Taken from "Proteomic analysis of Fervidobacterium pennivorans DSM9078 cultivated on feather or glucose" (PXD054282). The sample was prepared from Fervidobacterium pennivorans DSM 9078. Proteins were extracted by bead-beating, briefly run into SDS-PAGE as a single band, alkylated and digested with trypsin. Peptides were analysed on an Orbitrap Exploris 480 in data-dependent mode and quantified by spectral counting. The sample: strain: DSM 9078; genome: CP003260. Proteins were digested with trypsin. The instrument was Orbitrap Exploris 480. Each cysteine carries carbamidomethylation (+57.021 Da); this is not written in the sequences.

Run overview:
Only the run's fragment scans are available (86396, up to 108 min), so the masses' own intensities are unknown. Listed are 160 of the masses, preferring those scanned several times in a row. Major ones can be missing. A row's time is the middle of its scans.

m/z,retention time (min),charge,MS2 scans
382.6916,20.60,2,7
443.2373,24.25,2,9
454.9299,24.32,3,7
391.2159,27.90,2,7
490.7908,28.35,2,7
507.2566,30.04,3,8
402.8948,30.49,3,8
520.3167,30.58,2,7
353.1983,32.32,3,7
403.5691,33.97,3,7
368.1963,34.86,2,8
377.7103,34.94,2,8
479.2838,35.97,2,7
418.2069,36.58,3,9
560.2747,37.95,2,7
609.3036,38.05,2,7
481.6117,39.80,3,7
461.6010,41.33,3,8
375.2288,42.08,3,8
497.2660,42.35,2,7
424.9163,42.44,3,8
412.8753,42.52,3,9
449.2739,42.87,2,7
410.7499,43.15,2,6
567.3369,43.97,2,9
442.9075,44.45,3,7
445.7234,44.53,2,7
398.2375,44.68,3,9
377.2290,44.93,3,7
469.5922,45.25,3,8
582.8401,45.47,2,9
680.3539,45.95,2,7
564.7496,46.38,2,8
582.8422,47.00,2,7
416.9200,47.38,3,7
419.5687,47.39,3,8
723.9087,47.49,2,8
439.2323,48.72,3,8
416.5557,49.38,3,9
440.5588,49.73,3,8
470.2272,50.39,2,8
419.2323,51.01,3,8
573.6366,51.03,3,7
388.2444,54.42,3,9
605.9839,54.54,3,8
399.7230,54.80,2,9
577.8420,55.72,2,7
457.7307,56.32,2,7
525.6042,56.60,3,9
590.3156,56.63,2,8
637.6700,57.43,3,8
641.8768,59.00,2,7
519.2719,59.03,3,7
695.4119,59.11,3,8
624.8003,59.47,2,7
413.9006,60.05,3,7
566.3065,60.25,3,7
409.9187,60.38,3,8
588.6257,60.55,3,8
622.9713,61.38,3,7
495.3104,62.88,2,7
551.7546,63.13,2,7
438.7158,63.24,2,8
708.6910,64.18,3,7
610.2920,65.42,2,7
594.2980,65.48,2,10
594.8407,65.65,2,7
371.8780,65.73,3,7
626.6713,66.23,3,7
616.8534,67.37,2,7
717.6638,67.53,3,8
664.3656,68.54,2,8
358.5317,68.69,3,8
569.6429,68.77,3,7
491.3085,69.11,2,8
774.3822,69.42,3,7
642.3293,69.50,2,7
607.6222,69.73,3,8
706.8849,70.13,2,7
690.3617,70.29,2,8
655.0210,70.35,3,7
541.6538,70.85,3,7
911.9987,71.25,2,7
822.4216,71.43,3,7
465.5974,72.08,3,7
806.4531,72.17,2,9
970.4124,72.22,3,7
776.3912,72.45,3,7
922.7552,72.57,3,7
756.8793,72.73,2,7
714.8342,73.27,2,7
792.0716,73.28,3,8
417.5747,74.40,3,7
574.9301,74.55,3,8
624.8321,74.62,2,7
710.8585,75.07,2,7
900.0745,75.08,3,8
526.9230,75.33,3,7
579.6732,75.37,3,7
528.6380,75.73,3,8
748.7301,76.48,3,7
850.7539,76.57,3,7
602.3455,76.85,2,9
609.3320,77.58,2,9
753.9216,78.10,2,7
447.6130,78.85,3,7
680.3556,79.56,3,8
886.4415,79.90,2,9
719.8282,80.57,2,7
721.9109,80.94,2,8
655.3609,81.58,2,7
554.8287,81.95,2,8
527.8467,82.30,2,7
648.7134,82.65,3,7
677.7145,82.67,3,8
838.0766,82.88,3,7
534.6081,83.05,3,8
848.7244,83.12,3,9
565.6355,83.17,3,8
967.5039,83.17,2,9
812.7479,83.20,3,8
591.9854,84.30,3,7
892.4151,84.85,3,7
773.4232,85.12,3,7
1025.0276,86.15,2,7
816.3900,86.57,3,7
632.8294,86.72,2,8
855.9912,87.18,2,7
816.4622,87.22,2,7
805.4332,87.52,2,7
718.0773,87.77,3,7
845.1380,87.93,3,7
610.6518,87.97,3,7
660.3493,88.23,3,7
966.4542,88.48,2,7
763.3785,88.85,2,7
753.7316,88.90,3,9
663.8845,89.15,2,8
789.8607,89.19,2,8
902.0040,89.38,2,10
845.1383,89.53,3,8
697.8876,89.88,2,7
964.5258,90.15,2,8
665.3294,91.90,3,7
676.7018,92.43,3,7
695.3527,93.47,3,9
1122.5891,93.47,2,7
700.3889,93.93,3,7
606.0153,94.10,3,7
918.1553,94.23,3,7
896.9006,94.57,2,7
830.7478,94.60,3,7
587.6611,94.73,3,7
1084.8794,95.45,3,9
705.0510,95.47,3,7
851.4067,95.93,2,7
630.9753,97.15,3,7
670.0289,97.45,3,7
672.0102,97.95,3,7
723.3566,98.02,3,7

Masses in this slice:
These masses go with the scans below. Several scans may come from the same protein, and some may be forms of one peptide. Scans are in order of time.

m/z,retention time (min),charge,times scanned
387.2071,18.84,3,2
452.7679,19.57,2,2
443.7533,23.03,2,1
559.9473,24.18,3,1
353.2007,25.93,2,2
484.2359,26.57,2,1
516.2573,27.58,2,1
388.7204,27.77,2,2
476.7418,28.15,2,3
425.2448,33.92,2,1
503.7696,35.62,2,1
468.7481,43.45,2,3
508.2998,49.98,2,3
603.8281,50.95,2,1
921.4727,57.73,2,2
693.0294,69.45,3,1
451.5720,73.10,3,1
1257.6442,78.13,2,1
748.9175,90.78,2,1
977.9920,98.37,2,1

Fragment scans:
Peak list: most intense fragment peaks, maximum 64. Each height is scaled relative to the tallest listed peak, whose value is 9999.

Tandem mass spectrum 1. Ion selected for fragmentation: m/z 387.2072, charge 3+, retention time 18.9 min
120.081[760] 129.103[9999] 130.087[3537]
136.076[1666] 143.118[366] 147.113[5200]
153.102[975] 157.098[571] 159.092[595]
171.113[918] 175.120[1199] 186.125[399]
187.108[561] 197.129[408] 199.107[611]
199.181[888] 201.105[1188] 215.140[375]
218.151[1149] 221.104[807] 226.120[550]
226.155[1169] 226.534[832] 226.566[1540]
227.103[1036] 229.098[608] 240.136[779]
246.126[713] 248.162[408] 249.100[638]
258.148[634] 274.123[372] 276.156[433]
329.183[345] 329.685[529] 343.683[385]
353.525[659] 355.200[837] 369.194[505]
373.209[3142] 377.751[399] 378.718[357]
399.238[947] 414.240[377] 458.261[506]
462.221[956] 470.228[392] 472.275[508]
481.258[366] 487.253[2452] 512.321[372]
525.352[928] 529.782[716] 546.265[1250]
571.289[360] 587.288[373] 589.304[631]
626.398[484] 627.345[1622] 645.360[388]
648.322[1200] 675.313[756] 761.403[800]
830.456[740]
Interpreted peaks: [(147.11, "y1+"), (276.16, "y2+"), (373.21, "y3+"), (187.11, "y3++"), (472.28, "y4+"), (830.46, "y7+"), (481.26, "y8++"), (529.78, "y9++"), (353.53, "y9+++"), (199.11, "b2+"), (129.10, "y1-H2O+"), (130.09, "y1-NH3+"), (258.15, "y2-H2O+"), (355.20, "y3-H2O+"), (171.11, "a2+"), (458.26, "int. TEKV"), (587.29, "int. PMTEK")]
Best match: TPMTEKVPEK
Certainty: firm
Source protein: Ketoreductase domain-containing protein (Ferpe_0221, H9UA29)

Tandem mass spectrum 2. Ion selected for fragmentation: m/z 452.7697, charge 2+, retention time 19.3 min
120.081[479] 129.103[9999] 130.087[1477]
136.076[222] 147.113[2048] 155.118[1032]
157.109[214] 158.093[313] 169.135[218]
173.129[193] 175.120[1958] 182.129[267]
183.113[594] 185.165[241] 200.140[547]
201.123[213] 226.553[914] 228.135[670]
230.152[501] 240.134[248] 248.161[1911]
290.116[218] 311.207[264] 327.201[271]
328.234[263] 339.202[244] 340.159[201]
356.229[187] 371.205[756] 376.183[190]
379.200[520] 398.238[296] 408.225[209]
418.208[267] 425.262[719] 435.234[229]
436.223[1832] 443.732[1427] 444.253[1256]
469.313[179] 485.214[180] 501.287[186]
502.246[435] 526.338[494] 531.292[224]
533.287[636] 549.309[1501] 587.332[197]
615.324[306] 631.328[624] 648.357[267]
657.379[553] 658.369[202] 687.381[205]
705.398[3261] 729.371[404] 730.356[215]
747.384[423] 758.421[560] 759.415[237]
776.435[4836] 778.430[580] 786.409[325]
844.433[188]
Interpreted peaks: [(147.11, "y1+"), (248.16, "y2+"), (379.20, "y3+"), (436.22, "y4+"), (549.31, "y5+"), (705.40, "y7+"), (776.44, "y8+"), (200.14, "b2+"), (356.23, "b4+"), (469.31, "b5+"), (526.34, "b6+"), (657.38, "b7+"), (758.42, "b8+"), (129.10, "y1-H2O+"), (130.09, "y1-NH3+"), (230.15, "y2-H2O+"), (418.21, "y4-H2O+"), (531.29, "y5-H2O+"), (687.38, "y7-H2O+"), (759.42, "y8-NH3+"), (182.13, "b2-H2O+"), (183.11, "b2-NH3+"), (240.13, "b3-NH3+"), (339.20, "b4-NH3+"), (371.21, "b8-NH3++"), (328.23, "a4+"), (444.25, "prec-NH3++"), (228.14, "int. AGV"), (290.12, "int. GMT"), (327.20, "int. GVIG")]
Best match: KAGVIGMTK
Certainty: firm
Source protein: Ketoreductase domain-containing protein (Ferpe_0221, H9UA29)

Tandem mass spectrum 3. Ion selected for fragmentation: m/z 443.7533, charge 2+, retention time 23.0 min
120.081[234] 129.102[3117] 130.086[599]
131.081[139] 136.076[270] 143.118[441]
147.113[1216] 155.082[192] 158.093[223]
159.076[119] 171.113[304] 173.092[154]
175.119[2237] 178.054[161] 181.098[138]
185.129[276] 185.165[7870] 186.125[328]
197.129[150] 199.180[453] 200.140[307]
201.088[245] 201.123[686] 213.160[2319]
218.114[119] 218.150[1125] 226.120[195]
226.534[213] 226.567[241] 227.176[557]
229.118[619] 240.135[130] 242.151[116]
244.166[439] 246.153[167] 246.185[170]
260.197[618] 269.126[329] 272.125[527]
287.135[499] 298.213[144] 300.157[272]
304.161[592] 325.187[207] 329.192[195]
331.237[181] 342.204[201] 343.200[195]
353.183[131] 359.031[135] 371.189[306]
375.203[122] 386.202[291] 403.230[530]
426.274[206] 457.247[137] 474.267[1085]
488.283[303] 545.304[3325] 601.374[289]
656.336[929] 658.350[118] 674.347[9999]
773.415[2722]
Interpreted peaks: [(175.12, "y1+"), (304.16, "y2+"), (403.23, "y3+"), (474.27, "y4+"), (545.30, "y5+"), (674.35, "y6+"), (773.42, "y7+"), (213.16, "b2+"), (342.20, "b3+"), (158.09, "y1-NH3+"), (287.14, "y2-NH3+"), (386.20, "y3-NH3+"), (656.34, "y6-H2O+"), (185.17, "a2+"), (143.12, "int. AV-CO"), (171.11, "int. AV"), (173.09, "int. EA-CO"), (201.09, "int. EA"), (201.12, "int. VE-CO"), (229.12, "int. VE"), (242.15, "int. AAV"), (272.13, "int. EAA"), (300.16, "int. VEA")]
Best match: IVEAAVER
Certainty: firm
Source protein: RNA-binding protein KhpB (khpB, H9UCU2)

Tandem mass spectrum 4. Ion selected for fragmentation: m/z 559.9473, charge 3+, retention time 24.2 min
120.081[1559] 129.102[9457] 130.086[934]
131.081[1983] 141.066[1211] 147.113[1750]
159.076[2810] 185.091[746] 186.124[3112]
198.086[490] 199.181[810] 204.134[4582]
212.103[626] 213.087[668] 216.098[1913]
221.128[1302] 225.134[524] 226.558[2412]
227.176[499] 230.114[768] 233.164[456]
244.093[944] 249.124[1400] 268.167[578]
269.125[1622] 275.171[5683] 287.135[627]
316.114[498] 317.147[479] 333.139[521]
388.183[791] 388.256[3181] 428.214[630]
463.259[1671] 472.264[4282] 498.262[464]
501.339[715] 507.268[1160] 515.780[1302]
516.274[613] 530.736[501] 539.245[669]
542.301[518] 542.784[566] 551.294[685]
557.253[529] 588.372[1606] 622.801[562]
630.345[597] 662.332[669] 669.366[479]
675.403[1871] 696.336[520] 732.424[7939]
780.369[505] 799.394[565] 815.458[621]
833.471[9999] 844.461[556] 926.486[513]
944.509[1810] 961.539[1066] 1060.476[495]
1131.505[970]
Interpreted peaks: [(147.11, "y1+"), (204.13, "y2+"), (662.33, "y6+"), (799.39, "y7+"), (1060.48, "y9+"), (530.74, "y9++"), (1131.51, "y10+"), (622.80, "y11++"), (696.34, "y12++"), (186.12, "b2+"), (129.10, "y1-H2O+"), (130.09, "y1-NH3+"), (557.25, "y10-H2O++"), (120.08, "F immonium")]
Best match: GKTFIATCHSEEIGK
Certainty: firm
Source protein: RNA-binding protein KhpB (khpB, H9UCU2)
Probable second peptide in the scan: ASQTGSSIIAGK, 2+, precursor 560.30. Ions: b2+ 159.08, y3+ 275.17, b3+ 287.14, b4+ 388.18, y4+ 388.26, y5+ 501.34, y6+ 588.37, y7+ 675.40, y8+ 732.42, y9+ 833.47

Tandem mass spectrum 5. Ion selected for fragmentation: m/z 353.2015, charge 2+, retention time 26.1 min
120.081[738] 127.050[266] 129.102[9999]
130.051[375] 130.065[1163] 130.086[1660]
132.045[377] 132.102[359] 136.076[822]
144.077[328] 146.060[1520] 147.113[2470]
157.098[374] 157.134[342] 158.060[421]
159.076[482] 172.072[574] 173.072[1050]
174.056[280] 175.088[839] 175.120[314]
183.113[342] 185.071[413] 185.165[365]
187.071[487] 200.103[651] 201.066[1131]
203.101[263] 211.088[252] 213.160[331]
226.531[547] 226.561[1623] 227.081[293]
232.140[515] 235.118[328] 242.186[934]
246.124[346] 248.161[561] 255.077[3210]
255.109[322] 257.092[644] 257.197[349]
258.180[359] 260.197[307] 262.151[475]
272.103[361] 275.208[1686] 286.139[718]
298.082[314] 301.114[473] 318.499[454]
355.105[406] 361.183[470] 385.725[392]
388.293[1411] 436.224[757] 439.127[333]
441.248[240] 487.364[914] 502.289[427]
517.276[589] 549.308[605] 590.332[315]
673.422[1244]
Compared with scan 2, the neutral mass is about 199.14 Da lighter. The peaks in common include scan 2's y1+, y2+, y4+ and y5+. Moved by the same mass: scan 2's b4+ to 157.10 (b2+ here).
Interpreted peaks: [(147.11, "y1+"), (248.16, "y2+"), (436.22, "y4+"), (549.31, "y5+"), (157.10, "b2+"), (130.09, "y1-NH3+"), (129.10, "a2+"), (242.19, "a3+")]
Best match: GVIGMTK
Certainty: good
Source protein: Ketoreductase domain-containing protein (Ferpe_0221, H9UA29)

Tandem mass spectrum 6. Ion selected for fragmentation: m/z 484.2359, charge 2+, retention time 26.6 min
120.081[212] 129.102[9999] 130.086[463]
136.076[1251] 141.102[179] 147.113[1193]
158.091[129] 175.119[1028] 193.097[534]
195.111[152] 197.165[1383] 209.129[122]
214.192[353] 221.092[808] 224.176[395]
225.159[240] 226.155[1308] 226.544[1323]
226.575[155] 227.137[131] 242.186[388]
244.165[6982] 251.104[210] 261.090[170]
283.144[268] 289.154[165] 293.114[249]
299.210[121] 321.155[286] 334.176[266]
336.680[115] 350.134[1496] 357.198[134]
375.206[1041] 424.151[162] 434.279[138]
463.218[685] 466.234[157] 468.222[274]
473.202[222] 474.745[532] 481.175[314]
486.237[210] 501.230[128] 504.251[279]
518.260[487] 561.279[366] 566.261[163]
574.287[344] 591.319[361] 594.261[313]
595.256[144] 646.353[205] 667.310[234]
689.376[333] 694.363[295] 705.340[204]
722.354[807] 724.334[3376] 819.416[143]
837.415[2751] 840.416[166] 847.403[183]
Interpreted peaks: -
Best match: not identified
A peptide near this m/z would explain some peaks: KLGYEMPK, 2+, precursor 483.26. Ions: y1+ 147.11, b2+ 242.19, y2+ 244.17, b3+ 299.21, y3+ 375.21, y4+ 504.25, y5+ 667.31, b6+ 722.35, y6+ 724.33, y7+ 837.42

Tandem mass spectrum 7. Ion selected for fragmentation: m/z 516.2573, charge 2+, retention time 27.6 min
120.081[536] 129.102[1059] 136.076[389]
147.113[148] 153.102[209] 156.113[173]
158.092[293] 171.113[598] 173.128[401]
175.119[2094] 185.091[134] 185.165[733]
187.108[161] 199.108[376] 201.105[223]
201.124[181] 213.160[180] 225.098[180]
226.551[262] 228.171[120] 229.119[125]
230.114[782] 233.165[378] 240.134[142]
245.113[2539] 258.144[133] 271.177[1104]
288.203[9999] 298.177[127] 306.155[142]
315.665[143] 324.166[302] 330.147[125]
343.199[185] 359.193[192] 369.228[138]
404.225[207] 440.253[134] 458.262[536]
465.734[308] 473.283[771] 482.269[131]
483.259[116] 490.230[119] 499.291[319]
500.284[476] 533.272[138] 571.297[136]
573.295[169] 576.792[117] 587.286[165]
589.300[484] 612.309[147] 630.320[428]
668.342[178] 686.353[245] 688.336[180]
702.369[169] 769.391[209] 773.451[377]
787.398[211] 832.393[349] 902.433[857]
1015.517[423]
Against scan 1, this peptide measures about 128.10 Da lighter. Shared peaks include scan 1's b2+. Moved by the same mass, divided by the ion's charge: scan 1's y3+ to 245.11 (y2+ here), y7+ to 702.37 (y6+ here), y9++ to 465.73 (y8++ here).
Interpreted peaks: [(245.11, "y2+"), (702.37, "y6+"), (465.73, "y8++"), (199.11, "b2+"), (330.15, "b3+"), (688.34, "b6+"), (787.40, "b7+"), (769.39, "b7-H2O+"), (171.11, "a2+")]
Best match: TPMTEKVPE
Certainty: tentative
Source protein: Ketoreductase domain-containing protein (Ferpe_0221, H9UA29), if the peptide is right

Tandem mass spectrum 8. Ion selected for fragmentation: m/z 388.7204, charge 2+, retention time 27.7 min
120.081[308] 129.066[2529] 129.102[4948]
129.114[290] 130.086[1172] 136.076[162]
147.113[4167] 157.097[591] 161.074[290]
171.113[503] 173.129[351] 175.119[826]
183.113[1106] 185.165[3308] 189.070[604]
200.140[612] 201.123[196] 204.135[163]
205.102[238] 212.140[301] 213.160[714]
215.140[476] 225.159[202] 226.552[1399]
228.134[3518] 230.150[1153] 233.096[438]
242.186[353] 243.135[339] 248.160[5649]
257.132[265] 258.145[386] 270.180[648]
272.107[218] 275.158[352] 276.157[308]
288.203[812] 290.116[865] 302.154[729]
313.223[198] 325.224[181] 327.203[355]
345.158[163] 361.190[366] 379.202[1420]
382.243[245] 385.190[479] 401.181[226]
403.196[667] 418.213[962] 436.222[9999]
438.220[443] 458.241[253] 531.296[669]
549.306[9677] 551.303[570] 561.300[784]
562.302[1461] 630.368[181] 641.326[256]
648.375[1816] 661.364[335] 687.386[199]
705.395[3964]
Relative to scan 5, the neutral mass is about 71.04 Da heavier. Shared peaks include scan 5's y1+, y2+, y4+ and y5+. Moved by the same mass: scan 5's b2+ to 228.13 (b3+ here).
Interpreted peaks: [(147.11, "y1+"), (248.16, "y2+"), (379.20, "y3+"), (436.22, "y4+"), (549.31, "y5+"), (275.16, "y5++"), (648.38, "y6+"), (705.40, "y7+"), (129.07, "b2+"), (228.13, "b3+"), (129.10, "y1-H2O+"), (130.09, "y1-NH3+"), (230.15, "y2-H2O+"), (361.19, "y3-H2O+"), (418.21, "y4-H2O+"), (531.30, "y5-H2O+"), (630.37, "y6-H2O+"), (687.39, "y7-H2O+"), (200.14, "a3+"), (157.10, "int. GV"), (161.07, "int. GM-CO"), (171.11, "int. IG"), (185.17, "int. VI-CO"), (189.07, "int. GM"), (205.10, "int. MT-CO"), (213.16, "int. VI"), (233.10, "int. MT"), (270.18, "int. GVI"), (272.11, "int. GMT-H2O"), (290.12, "int. GMT"), (302.15, "int. IGM"), (327.20, "int. GVIG")]
Best match: AGVIGMTK
Certainty: firm
Source protein: Ketoreductase domain-containing protein (Ferpe_0221, H9UA29)

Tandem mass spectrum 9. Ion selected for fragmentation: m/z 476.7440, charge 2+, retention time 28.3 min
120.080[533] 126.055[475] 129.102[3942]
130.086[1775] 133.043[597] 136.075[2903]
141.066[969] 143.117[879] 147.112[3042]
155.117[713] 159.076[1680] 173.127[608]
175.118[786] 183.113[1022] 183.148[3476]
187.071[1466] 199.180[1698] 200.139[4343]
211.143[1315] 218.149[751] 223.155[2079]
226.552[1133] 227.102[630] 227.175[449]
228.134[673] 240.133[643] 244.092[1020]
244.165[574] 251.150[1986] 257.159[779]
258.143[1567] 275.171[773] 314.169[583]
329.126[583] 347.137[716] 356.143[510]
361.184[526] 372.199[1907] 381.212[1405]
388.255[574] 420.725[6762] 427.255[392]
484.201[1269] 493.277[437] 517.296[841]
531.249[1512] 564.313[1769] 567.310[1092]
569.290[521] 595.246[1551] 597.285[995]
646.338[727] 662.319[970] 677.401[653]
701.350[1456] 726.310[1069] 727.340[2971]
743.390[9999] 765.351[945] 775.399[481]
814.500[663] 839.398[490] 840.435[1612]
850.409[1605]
Interpreted peaks: [(147.11, "y1+"), (726.31, "y6+"), (839.40, "y7+"), (227.18, "b2+"), (129.10, "y1-H2O+"), (130.09, "y1-NH3+"), (258.14, "y2-H2O+"), (662.32, "y6-CH4SO+"), (775.40, "y7-CH4SO+"), (199.18, "a2+")]
Best match: ILTM[Oxidation]MAEK
Certainty: tentative
Other candidates: ILTMM[Oxidation]AEK [tentative]
Same sequence; the site is what is uncertain.
Source protein: Ketoreductase domain-containing protein (Ferpe_0221, H9UA29)
Probable second peptide in the scan: HLLEAIQK, 2+, precursor 476.28. Ions: b2+ 251.15, y2+ 275.17, y3+ 388.26, b4+ 493.28, b5+ 564.31, b6+ 677.40, y7+ 814.50

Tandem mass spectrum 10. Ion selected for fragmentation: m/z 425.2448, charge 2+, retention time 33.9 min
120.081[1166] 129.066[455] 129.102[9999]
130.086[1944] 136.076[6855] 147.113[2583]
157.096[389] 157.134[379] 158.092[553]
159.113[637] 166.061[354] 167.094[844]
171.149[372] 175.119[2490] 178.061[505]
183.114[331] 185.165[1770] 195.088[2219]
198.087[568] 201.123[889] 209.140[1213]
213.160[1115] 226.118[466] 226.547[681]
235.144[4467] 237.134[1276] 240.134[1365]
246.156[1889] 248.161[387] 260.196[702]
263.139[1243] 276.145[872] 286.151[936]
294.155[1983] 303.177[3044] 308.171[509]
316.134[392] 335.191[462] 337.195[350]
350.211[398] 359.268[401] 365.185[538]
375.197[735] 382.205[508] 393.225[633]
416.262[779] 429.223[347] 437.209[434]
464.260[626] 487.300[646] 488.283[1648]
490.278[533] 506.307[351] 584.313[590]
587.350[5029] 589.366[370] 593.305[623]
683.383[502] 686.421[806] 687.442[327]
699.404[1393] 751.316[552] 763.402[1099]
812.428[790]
Interpreted peaks: [(175.12, "y1+"), (246.16, "y2+"), (375.20, "y3+"), (488.28, "y4+"), (587.35, "y5+"), (686.42, "y6+"), (263.14, "b2+"), (158.09, "y1-NH3+"), (235.14, "a2+"), (136.08, "Y immonium")]
Best match: YVVIEAR
Certainty: firm
Source protein: RNA-binding protein KhpB (khpB, H9UCU2)

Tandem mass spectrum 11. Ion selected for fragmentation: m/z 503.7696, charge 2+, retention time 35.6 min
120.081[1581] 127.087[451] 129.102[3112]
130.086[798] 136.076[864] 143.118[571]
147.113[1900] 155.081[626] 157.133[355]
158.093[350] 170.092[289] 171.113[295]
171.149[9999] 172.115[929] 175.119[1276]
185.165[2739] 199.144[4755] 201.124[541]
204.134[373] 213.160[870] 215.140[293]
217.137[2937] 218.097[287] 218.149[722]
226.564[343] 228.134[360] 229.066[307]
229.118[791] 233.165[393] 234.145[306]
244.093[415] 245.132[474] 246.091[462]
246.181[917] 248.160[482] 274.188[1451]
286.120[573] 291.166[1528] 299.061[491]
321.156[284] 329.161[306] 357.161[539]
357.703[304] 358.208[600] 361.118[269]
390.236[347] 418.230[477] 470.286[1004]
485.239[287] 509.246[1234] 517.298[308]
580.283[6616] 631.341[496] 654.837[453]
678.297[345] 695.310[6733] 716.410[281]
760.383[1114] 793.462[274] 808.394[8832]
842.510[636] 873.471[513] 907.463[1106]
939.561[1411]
Interpreted peaks: [(175.12, "y1+"), (509.25, "y4+"), (580.28, "y5+"), (695.31, "y6+"), (808.39, "y7+"), (907.46, "y8+"), (199.14, "b2+"), (158.09, "y1-NH3+"), (321.16, "y2-NH3+"), (171.15, "a2+"), (185.17, "int. VI-CO"), (201.12, "int. ID-CO"), (213.16, "int. VI"), (229.12, "int. ID"), (244.09, "int. DAG"), (136.08, "Y immonium")]
Best match: VVIDAGNYR
Certainty: firm
Source protein: RNA-binding protein KhpB (khpB, H9UCU2)

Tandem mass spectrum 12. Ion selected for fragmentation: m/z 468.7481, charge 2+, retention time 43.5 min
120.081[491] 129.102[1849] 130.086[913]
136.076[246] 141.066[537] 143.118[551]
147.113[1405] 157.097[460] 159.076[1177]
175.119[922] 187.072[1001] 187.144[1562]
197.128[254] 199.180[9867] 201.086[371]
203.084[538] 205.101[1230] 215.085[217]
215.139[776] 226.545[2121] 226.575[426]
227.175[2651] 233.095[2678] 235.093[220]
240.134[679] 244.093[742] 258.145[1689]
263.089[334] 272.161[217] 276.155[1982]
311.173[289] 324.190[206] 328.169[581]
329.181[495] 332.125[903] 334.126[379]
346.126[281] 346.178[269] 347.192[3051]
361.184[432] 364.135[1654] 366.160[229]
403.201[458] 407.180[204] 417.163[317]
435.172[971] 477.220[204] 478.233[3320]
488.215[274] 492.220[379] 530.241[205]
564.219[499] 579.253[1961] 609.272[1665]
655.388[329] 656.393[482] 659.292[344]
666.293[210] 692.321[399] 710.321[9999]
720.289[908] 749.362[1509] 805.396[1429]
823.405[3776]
Interpreted peaks: [(147.11, "y1+"), (276.16, "y2+"), (347.19, "y3+"), (478.23, "y4+"), (609.27, "y5+"), (710.32, "y6+"), (823.41, "y7+"), (227.18, "b2+"), (129.10, "y1-H2O+"), (130.09, "y1-NH3+"), (258.15, "y2-H2O+"), (329.18, "y3-H2O+"), (805.40, "y7-H2O+"), (403.20, "y7-H2O++"), (199.18, "a2+"), (187.14, "int. LT-CO"), (197.13, "int. LT-H2O"), (201.09, "int. AE"), (203.08, "int. MA"), (205.10, "int. TM-CO"), (215.09, "int. TM-H2O"), (215.14, "int. LT"), (233.10, "int. TM"), (235.09, "int. MM-CO"), (263.09, "int. MM"), (328.17, "int. LTM-H2O"), (332.13, "int. MAE"), (334.13, "int. MMA"), (346.13, "int. TMM-H2O"), (346.18, "int. LTM"), (364.14, "int. TMM"), (435.17, "int. TMMA"), (477.22, "int. LTMM")]
Best match: ILTMMAEK
Certainty: firm
Source protein: Ketoreductase domain-containing protein (Ferpe_0221, H9UA29)

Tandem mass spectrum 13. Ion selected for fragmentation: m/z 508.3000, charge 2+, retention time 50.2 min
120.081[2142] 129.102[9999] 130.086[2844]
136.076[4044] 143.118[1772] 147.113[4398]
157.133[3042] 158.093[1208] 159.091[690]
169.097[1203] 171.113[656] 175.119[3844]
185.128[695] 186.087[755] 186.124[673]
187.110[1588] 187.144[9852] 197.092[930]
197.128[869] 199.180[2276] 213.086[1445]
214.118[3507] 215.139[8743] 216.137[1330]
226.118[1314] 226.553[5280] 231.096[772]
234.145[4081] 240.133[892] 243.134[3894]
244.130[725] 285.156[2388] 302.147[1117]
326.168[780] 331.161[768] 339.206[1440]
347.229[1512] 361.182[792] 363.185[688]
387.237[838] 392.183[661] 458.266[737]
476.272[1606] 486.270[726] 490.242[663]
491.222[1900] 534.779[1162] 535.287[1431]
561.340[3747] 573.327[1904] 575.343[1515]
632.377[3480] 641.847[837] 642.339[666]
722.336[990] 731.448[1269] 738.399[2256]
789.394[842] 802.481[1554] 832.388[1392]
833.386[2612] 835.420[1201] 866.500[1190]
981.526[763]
Interpreted peaks: [(147.11, "y1+"), (561.34, "y5+"), (632.38, "y6+"), (731.45, "y7+"), (802.48, "y8+"), (214.12, "b2+"), (285.16, "b3+"), (129.10, "y1-H2O+"), (130.09, "y1-NH3+"), (197.09, "b2-NH3+"), (535.29, "b6-NH3+"), (738.40, "b8-H2O+"), (186.12, "a2+"), (226.12, "int. APG"), (302.15, "int. PGF"), (120.08, "F immonium")]
Best match: VNAVAPGFIK
Certainty: firm
Source protein: Ketoreductase domain-containing protein (Ferpe_0221, H9UA29)
Probable second peptide in the scan: LETISDKYVELSK, 3+, precursor 508.94. Ions: y2+ 234.15, b2+ 243.13, y3+ 347.23, y4+ 476.27, y5+ 575.34, y7+ 866.50, y8+ 981.53

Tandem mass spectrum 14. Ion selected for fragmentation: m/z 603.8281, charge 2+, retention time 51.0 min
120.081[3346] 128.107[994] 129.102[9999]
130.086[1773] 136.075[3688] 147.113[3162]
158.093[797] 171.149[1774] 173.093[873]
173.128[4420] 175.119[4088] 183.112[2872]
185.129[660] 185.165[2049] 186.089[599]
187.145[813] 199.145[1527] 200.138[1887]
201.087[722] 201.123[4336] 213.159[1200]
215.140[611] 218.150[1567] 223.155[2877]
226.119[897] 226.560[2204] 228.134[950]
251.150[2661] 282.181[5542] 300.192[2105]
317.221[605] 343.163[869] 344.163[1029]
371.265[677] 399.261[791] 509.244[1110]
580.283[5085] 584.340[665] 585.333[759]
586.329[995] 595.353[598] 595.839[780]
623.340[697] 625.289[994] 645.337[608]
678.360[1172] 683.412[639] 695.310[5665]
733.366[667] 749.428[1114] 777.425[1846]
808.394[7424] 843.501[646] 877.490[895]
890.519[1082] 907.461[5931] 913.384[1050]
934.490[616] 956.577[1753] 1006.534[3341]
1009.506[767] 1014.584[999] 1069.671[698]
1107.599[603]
Against scan 11, the neutral mass is about 200.12 Da heavier. Recurring here: scan 11's y1+, y4+, y5+, y6+, y7+ and y8+. Shifted by that mass: that scan's b2+ to 399.26 (b4+ here).
Interpreted peaks: [(175.12, "y1+"), (509.24, "y4+"), (580.28, "y5+"), (695.31, "y6+"), (808.39, "y7+"), (907.46, "y8+"), (1006.53, "y9+"), (201.12, "b2+"), (300.19, "b3+"), (399.26, "b4+"), (158.09, "y1-NH3+"), (183.11, "b2-H2O+"), (282.18, "b3-H2O+"), (173.13, "a2+"), (371.27, "a4+"), (171.15, "int. VV-CO"), (185.17, "int. VI-CO"), (199.15, "int. VV"), (213.16, "int. VI"), (136.08, "Y immonium")]
Best match: VTVVIDAGNYR
Certainty: firm
Source protein: RNA-binding protein KhpB (khpB, H9UCU2)

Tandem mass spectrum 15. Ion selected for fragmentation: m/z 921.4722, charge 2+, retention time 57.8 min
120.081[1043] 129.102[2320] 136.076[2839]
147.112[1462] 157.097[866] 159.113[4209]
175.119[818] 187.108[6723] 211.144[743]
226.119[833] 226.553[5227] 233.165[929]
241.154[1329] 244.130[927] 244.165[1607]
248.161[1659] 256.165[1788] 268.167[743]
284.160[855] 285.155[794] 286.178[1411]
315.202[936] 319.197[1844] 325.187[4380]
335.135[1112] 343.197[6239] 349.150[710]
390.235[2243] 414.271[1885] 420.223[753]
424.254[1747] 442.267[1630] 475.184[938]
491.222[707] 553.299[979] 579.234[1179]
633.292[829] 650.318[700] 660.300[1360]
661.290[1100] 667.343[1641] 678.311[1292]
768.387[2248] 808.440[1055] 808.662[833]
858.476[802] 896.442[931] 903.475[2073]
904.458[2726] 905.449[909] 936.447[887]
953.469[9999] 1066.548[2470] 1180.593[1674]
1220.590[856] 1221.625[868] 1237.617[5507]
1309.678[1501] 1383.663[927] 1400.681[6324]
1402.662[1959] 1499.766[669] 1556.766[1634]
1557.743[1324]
Interpreted peaks: [(147.11, "y1+"), (248.16, "y2+"), (319.20, "y3+"), (390.24, "y4+"), (553.30, "y5+"), (667.34, "y6+"), (768.39, "y7+"), (896.44, "y8+"), (953.47, "y9+"), (1066.55, "y10+"), (1180.59, "y11+"), (1237.62, "y12+"), (1400.68, "y13+"), (1499.77, "y14+"), (1556.77, "y15+"), (187.11, "b2+"), (286.18, "b3+"), (343.20, "b4+"), (442.27, "b5+"), (129.10, "y1-H2O+"), (650.32, "y6-NH3+"), (936.45, "y9-NH3+"), (1220.59, "y12-NH3+"), (1383.66, "y13-NH3+"), (268.17, "b3-H2O+"), (325.19, "b4-H2O+"), (424.25, "b5-H2O+"), (159.11, "a2+"), (315.20, "a4+"), (414.27, "a5+"), (157.10, "int. VG"), (226.12, "int. AAT-H2O"), (244.13, "int. AAT"), (256.17, "int. VVG"), (285.16, "int. GNI"), (335.14, "int. YGN"), (349.15, "int. NYA"), (136.08, "Y immonium")]
Best match: SVVGVYGNIGQTNYAATK
Certainty: firm
Source protein: Ketoreductase domain-containing protein (Ferpe_0221, H9UA29)

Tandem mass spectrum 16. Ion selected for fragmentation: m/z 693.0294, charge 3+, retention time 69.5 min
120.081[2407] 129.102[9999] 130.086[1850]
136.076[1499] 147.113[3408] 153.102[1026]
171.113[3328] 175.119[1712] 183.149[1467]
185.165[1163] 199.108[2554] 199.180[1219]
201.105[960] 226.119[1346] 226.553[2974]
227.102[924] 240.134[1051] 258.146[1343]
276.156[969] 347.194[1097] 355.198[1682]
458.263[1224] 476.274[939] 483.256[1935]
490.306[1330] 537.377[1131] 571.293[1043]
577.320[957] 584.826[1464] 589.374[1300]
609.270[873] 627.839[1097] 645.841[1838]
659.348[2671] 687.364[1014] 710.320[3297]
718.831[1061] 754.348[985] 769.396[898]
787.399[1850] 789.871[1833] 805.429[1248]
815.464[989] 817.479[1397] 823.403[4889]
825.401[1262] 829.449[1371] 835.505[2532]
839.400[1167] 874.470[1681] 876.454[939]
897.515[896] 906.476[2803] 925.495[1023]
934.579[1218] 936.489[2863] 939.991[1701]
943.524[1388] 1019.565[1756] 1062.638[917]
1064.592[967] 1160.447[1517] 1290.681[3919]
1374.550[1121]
Relative to scan 1, the neutral mass is about 917.47 Da heavier. Recurring here: that scan's b2+, y1+ and y2+. Moved by the same mass, divided by the ion's charge: that scan's y3+ to 1290.68 (y11+ here), y3++ to 645.84 (y11++ here), y8++ to 939.99 (y16++ here), y9+++ to 659.35 (y17+++ here).
Interpreted peaks: [(147.11, "y1+"), (276.16, "y2+"), (347.19, "y3+"), (609.27, "y5+"), (710.32, "y6+"), (823.40, "y7+"), (936.49, "y8+"), (1064.59, "y9+"), (1290.68, "y11+"), (645.84, "y11++"), (874.47, "y15++"), (939.99, "y16++"), (659.35, "y17+++"), (199.11, "b2+"), (787.40, "b7+"), (571.29, "b10++"), (627.84, "b11++"), (129.10, "y1-H2O+"), (130.09, "y1-NH3+"), (258.15, "y2-H2O+"), (769.40, "b7-H2O+"), (171.11, "a2+"), (687.36, "prec-NH3+++"), (355.20, "int. PEK"), (458.26, "int. TEKV")]
Best match: TPMTEKVPEKILTMMAEK
Certainty: firm
Source protein: Ketoreductase domain-containing protein (Ferpe_0221, H9UA29)

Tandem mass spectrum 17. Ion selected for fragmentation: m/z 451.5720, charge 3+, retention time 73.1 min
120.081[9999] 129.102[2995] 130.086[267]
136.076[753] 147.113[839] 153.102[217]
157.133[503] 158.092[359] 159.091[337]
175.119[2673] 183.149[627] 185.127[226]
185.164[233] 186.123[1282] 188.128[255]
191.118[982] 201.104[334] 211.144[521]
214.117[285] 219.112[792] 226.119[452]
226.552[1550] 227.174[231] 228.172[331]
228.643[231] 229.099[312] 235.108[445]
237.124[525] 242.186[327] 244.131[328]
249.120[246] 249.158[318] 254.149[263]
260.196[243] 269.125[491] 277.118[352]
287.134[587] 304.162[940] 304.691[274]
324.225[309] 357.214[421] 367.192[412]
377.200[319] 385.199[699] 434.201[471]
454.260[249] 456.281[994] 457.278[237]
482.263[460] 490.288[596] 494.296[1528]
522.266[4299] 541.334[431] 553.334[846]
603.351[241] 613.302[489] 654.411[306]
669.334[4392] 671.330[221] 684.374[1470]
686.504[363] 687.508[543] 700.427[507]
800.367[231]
Interpreted peaks: [(175.12, "y1+"), (304.16, "y2+"), (226.12, "y3++"), (522.27, "y4+"), (669.33, "y5+"), (800.37, "y6+"), (228.17, "b2+"), (456.28, "b4+"), (228.64, "b4++"), (553.33, "b5+"), (684.37, "b6+"), (158.09, "y1-NH3+"), (287.13, "y2-NH3+"), (434.20, "y3-NH3+"), (211.14, "b2-NH3+"), (324.23, "b3-NH3+"), (191.12, "int. FA-CO"), (201.10, "int. PM-CO"), (219.11, "int. FA"), (229.10, "int. PM"), (242.19, "int. KL"), (277.12, "int. FE"), (357.21, "int. KLD"), (120.08, "F immonium")]
Best match: VKLDPMFAFER
Certainty: firm
Source protein: RNA-binding protein KhpB (khpB, H9UCU2)
Probable second peptide in the scan: ALDKILPILTEK, 3+, precursor 451.95. Ions: y1+ 147.11, b2+ 185.13, y3+ 377.20, y4+ 490.29, b5+ 541.33, y6+ 700.43

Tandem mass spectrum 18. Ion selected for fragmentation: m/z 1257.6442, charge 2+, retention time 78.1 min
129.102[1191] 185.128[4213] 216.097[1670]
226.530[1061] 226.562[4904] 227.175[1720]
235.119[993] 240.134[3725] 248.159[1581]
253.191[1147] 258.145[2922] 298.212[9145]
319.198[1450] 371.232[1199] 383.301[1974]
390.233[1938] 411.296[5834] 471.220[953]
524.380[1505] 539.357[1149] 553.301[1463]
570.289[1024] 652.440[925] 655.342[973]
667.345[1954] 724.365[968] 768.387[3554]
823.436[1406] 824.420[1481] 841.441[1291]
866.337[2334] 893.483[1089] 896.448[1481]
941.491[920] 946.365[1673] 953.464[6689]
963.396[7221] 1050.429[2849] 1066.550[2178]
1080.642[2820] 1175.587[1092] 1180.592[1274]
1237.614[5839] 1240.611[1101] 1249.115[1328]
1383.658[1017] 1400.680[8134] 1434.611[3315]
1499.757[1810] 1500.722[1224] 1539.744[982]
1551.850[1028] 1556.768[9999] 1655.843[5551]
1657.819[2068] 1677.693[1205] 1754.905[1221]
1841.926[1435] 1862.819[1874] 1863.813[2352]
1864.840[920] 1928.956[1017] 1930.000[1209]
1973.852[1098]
Relative to scan 15, this peptide measures about 672.34 Da heavier. The peaks in common include that scan's y8+, y9+, y10+, y11+, y12+, y13+, y14+ and y15+.
Interpreted peaks: [(248.16, "y2+"), (319.20, "y3+"), (390.23, "y4+"), (553.30, "y5+"), (667.35, "y6+"), (768.39, "y7+"), (896.45, "y8+"), (953.46, "y9+"), (1066.55, "y10+"), (1180.59, "y11+"), (1237.61, "y12+"), (1400.68, "y13+"), (1499.76, "y14+"), (1556.77, "y15+"), (1655.84, "y16+"), (1754.91, "y17+"), (1841.93, "y18+"), (1928.96, "y19+"), (258.15, "b3+"), (371.23, "b4+"), (129.10, "y1-H2O+"), (1383.66, "y13-NH3+"), (1539.74, "y15-NH3+"), (240.13, "b3-H2O+"), (655.34, "b7-H2O+"), (841.44, "b9-H2O+"), (941.49, "b10-NH3+"), (1249.12, "prec-NH3++"), (216.10, "int. NT"), (227.18, "int. II")]
Best match: GSIINTSSVVGVYGNIGQTNYAATK
Certainty: firm
Source protein: Ketoreductase domain-containing protein (Ferpe_0221, H9UA29)

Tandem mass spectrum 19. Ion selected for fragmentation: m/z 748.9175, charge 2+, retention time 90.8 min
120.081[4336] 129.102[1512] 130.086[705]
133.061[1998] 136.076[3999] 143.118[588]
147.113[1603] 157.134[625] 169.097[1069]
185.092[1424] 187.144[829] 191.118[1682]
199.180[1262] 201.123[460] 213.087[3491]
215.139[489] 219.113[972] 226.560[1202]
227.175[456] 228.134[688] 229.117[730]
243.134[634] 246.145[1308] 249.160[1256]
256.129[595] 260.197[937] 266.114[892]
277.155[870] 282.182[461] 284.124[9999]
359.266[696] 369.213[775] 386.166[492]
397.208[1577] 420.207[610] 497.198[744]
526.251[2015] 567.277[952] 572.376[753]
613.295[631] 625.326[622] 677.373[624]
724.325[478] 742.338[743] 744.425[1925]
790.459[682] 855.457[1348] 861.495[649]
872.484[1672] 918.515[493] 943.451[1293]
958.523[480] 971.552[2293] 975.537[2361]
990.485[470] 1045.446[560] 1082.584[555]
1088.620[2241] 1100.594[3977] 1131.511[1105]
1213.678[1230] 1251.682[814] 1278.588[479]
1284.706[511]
Interpreted peaks: [(133.06, "y1+"), (246.15, "y2+"), (228.13, "b3+"), (677.37, "b7+"), (790.46, "b8+"), (861.50, "b9+"), (975.54, "b10+"), (1088.62, "b11+"), (1251.68, "b12+"), (229.12, "y2-NH3+"), (143.12, "a2+"), (136.08, "Y immonium")]
Best match: GLGALQHLANIYLN
Certainty: firm
Source protein: RNA-binding protein KhpB (khpB, H9UCU2)

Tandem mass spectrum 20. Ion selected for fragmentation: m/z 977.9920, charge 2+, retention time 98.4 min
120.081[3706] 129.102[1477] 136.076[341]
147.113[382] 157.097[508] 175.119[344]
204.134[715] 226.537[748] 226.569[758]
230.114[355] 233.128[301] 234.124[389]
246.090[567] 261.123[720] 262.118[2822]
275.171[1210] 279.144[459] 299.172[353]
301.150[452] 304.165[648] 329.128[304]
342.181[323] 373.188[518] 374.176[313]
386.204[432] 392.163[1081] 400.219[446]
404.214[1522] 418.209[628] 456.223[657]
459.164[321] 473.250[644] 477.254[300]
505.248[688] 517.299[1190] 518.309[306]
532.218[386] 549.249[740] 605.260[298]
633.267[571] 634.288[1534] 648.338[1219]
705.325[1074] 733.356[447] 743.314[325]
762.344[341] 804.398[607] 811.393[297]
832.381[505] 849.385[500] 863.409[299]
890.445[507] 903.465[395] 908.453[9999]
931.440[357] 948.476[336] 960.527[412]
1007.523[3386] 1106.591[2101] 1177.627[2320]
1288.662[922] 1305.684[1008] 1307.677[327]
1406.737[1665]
Interpreted peaks: [(147.11, "y1+"), (204.13, "y2+"), (275.17, "y3+"), (404.21, "y4+"), (517.30, "y5+"), (648.34, "y6+"), (908.45, "y8+"), (1007.52, "y9+"), (1106.59, "y10+"), (1177.63, "y11+"), (1305.68, "y12+"), (1406.74, "y13+"), (157.10, "b2+"), (304.17, "b3+"), (418.21, "b4+"), (549.25, "b5+"), (849.39, "b8+"), (386.20, "y4-H2O+"), (890.45, "y8-H2O+"), (1288.66, "y12-NH3+"), (532.22, "b5-NH3+"), (633.27, "b6-NH3+"), (931.44, "b9-NH3+"), (129.10, "a2+"), (230.11, "int. TQ"), (233.13, "int. PY-CO"), (234.12, "int. FN-CO"), (246.09, "int. NM"), (261.12, "int. PY"), (262.12, "int. FN"), (299.17, "int. QAV"), (301.15, "int. TQA"), (374.18, "int. MLE"), (392.16, "int. PYM"), (400.22, "int. TQAV"), (505.25, "int. PYML"), (634.29, "int. PYMLE"), (705.33, "int. PYMLEA"), (120.08, "F immonium"), (136.08, "Y immonium")]
Best match: GVFNMTQAVVPYMLEAGK
Certainty: firm
Source protein: Ketoreductase domain-containing protein (Ferpe_0221, H9UA29)

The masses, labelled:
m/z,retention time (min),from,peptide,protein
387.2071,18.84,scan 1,TPMTEKVPEK,Ketoreductase domain-containing protein (H9UA29)
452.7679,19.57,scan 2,KAGVIGMTK,Ketoreductase domain-containing protein (H9UA29)
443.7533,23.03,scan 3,IVEAAVER,khpB
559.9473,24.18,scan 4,GKTFIATCHSEEIGK,khpB
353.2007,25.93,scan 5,GVIGMTK,Ketoreductase domain-containing protein (H9UA29)
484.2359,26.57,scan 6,no label,-
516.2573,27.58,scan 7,TPMTEKVPE (uncertain),"Ketoreductase domain-containing protein (H9UA29), if the peptide is right"
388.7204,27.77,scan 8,AGVIGMTK,Ketoreductase domain-containing protein (H9UA29)
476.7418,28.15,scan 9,ILTM[Oxidation]MAEK (site uncertain),Ketoreductase domain-containing protein (H9UA29)
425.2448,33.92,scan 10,YVVIEAR,khpB
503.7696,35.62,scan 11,VVIDAGNYR,khpB
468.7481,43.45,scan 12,ILTMMAEK,Ketoreductase domain-containing protein (H9UA29)
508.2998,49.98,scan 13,VNAVAPGFIK,Ketoreductase domain-containing protein (H9UA29)
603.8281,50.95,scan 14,VTVVIDAGNYR,khpB
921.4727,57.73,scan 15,SVVGVYGNIGQTNYAATK,Ketoreductase domain-containing protein (H9UA29)
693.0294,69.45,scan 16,TPMTEKVPEKILTMMAEK,Ketoreductase domain-containing protein (H9UA29)
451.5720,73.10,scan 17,VKLDPMFAFER,khpB
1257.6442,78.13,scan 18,GSIINTSSVVGVYGNIGQTNYAATK,Ketoreductase domain-containing protein (H9UA29)
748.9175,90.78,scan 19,GLGALQHLANIYLN,khpB
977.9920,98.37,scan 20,GVFNMTQAVVPYMLEAGK,Ketoreductase domain-containing protein (H9UA29)

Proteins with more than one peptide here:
- Scans 1, 2, 5, 8, 9, 12, 13, 15, 16, 18 and 20: 10 peptides of Ketoreductase domain-containing protein (Ferpe_0221, H9UA29). These scans cover residues 107-157 and 172-199 of its 239 residues. Scan 7 may belong here too.
- Scans 3, 4, 10, 11, 14, 17 and 19: 7 peptides of RNA-binding protein KhpB (khpB, H9UCU2). These scans cover residues 87-101, 109-122, 129-139, 149-156, 163-173 and 198-204 of its 221 residues.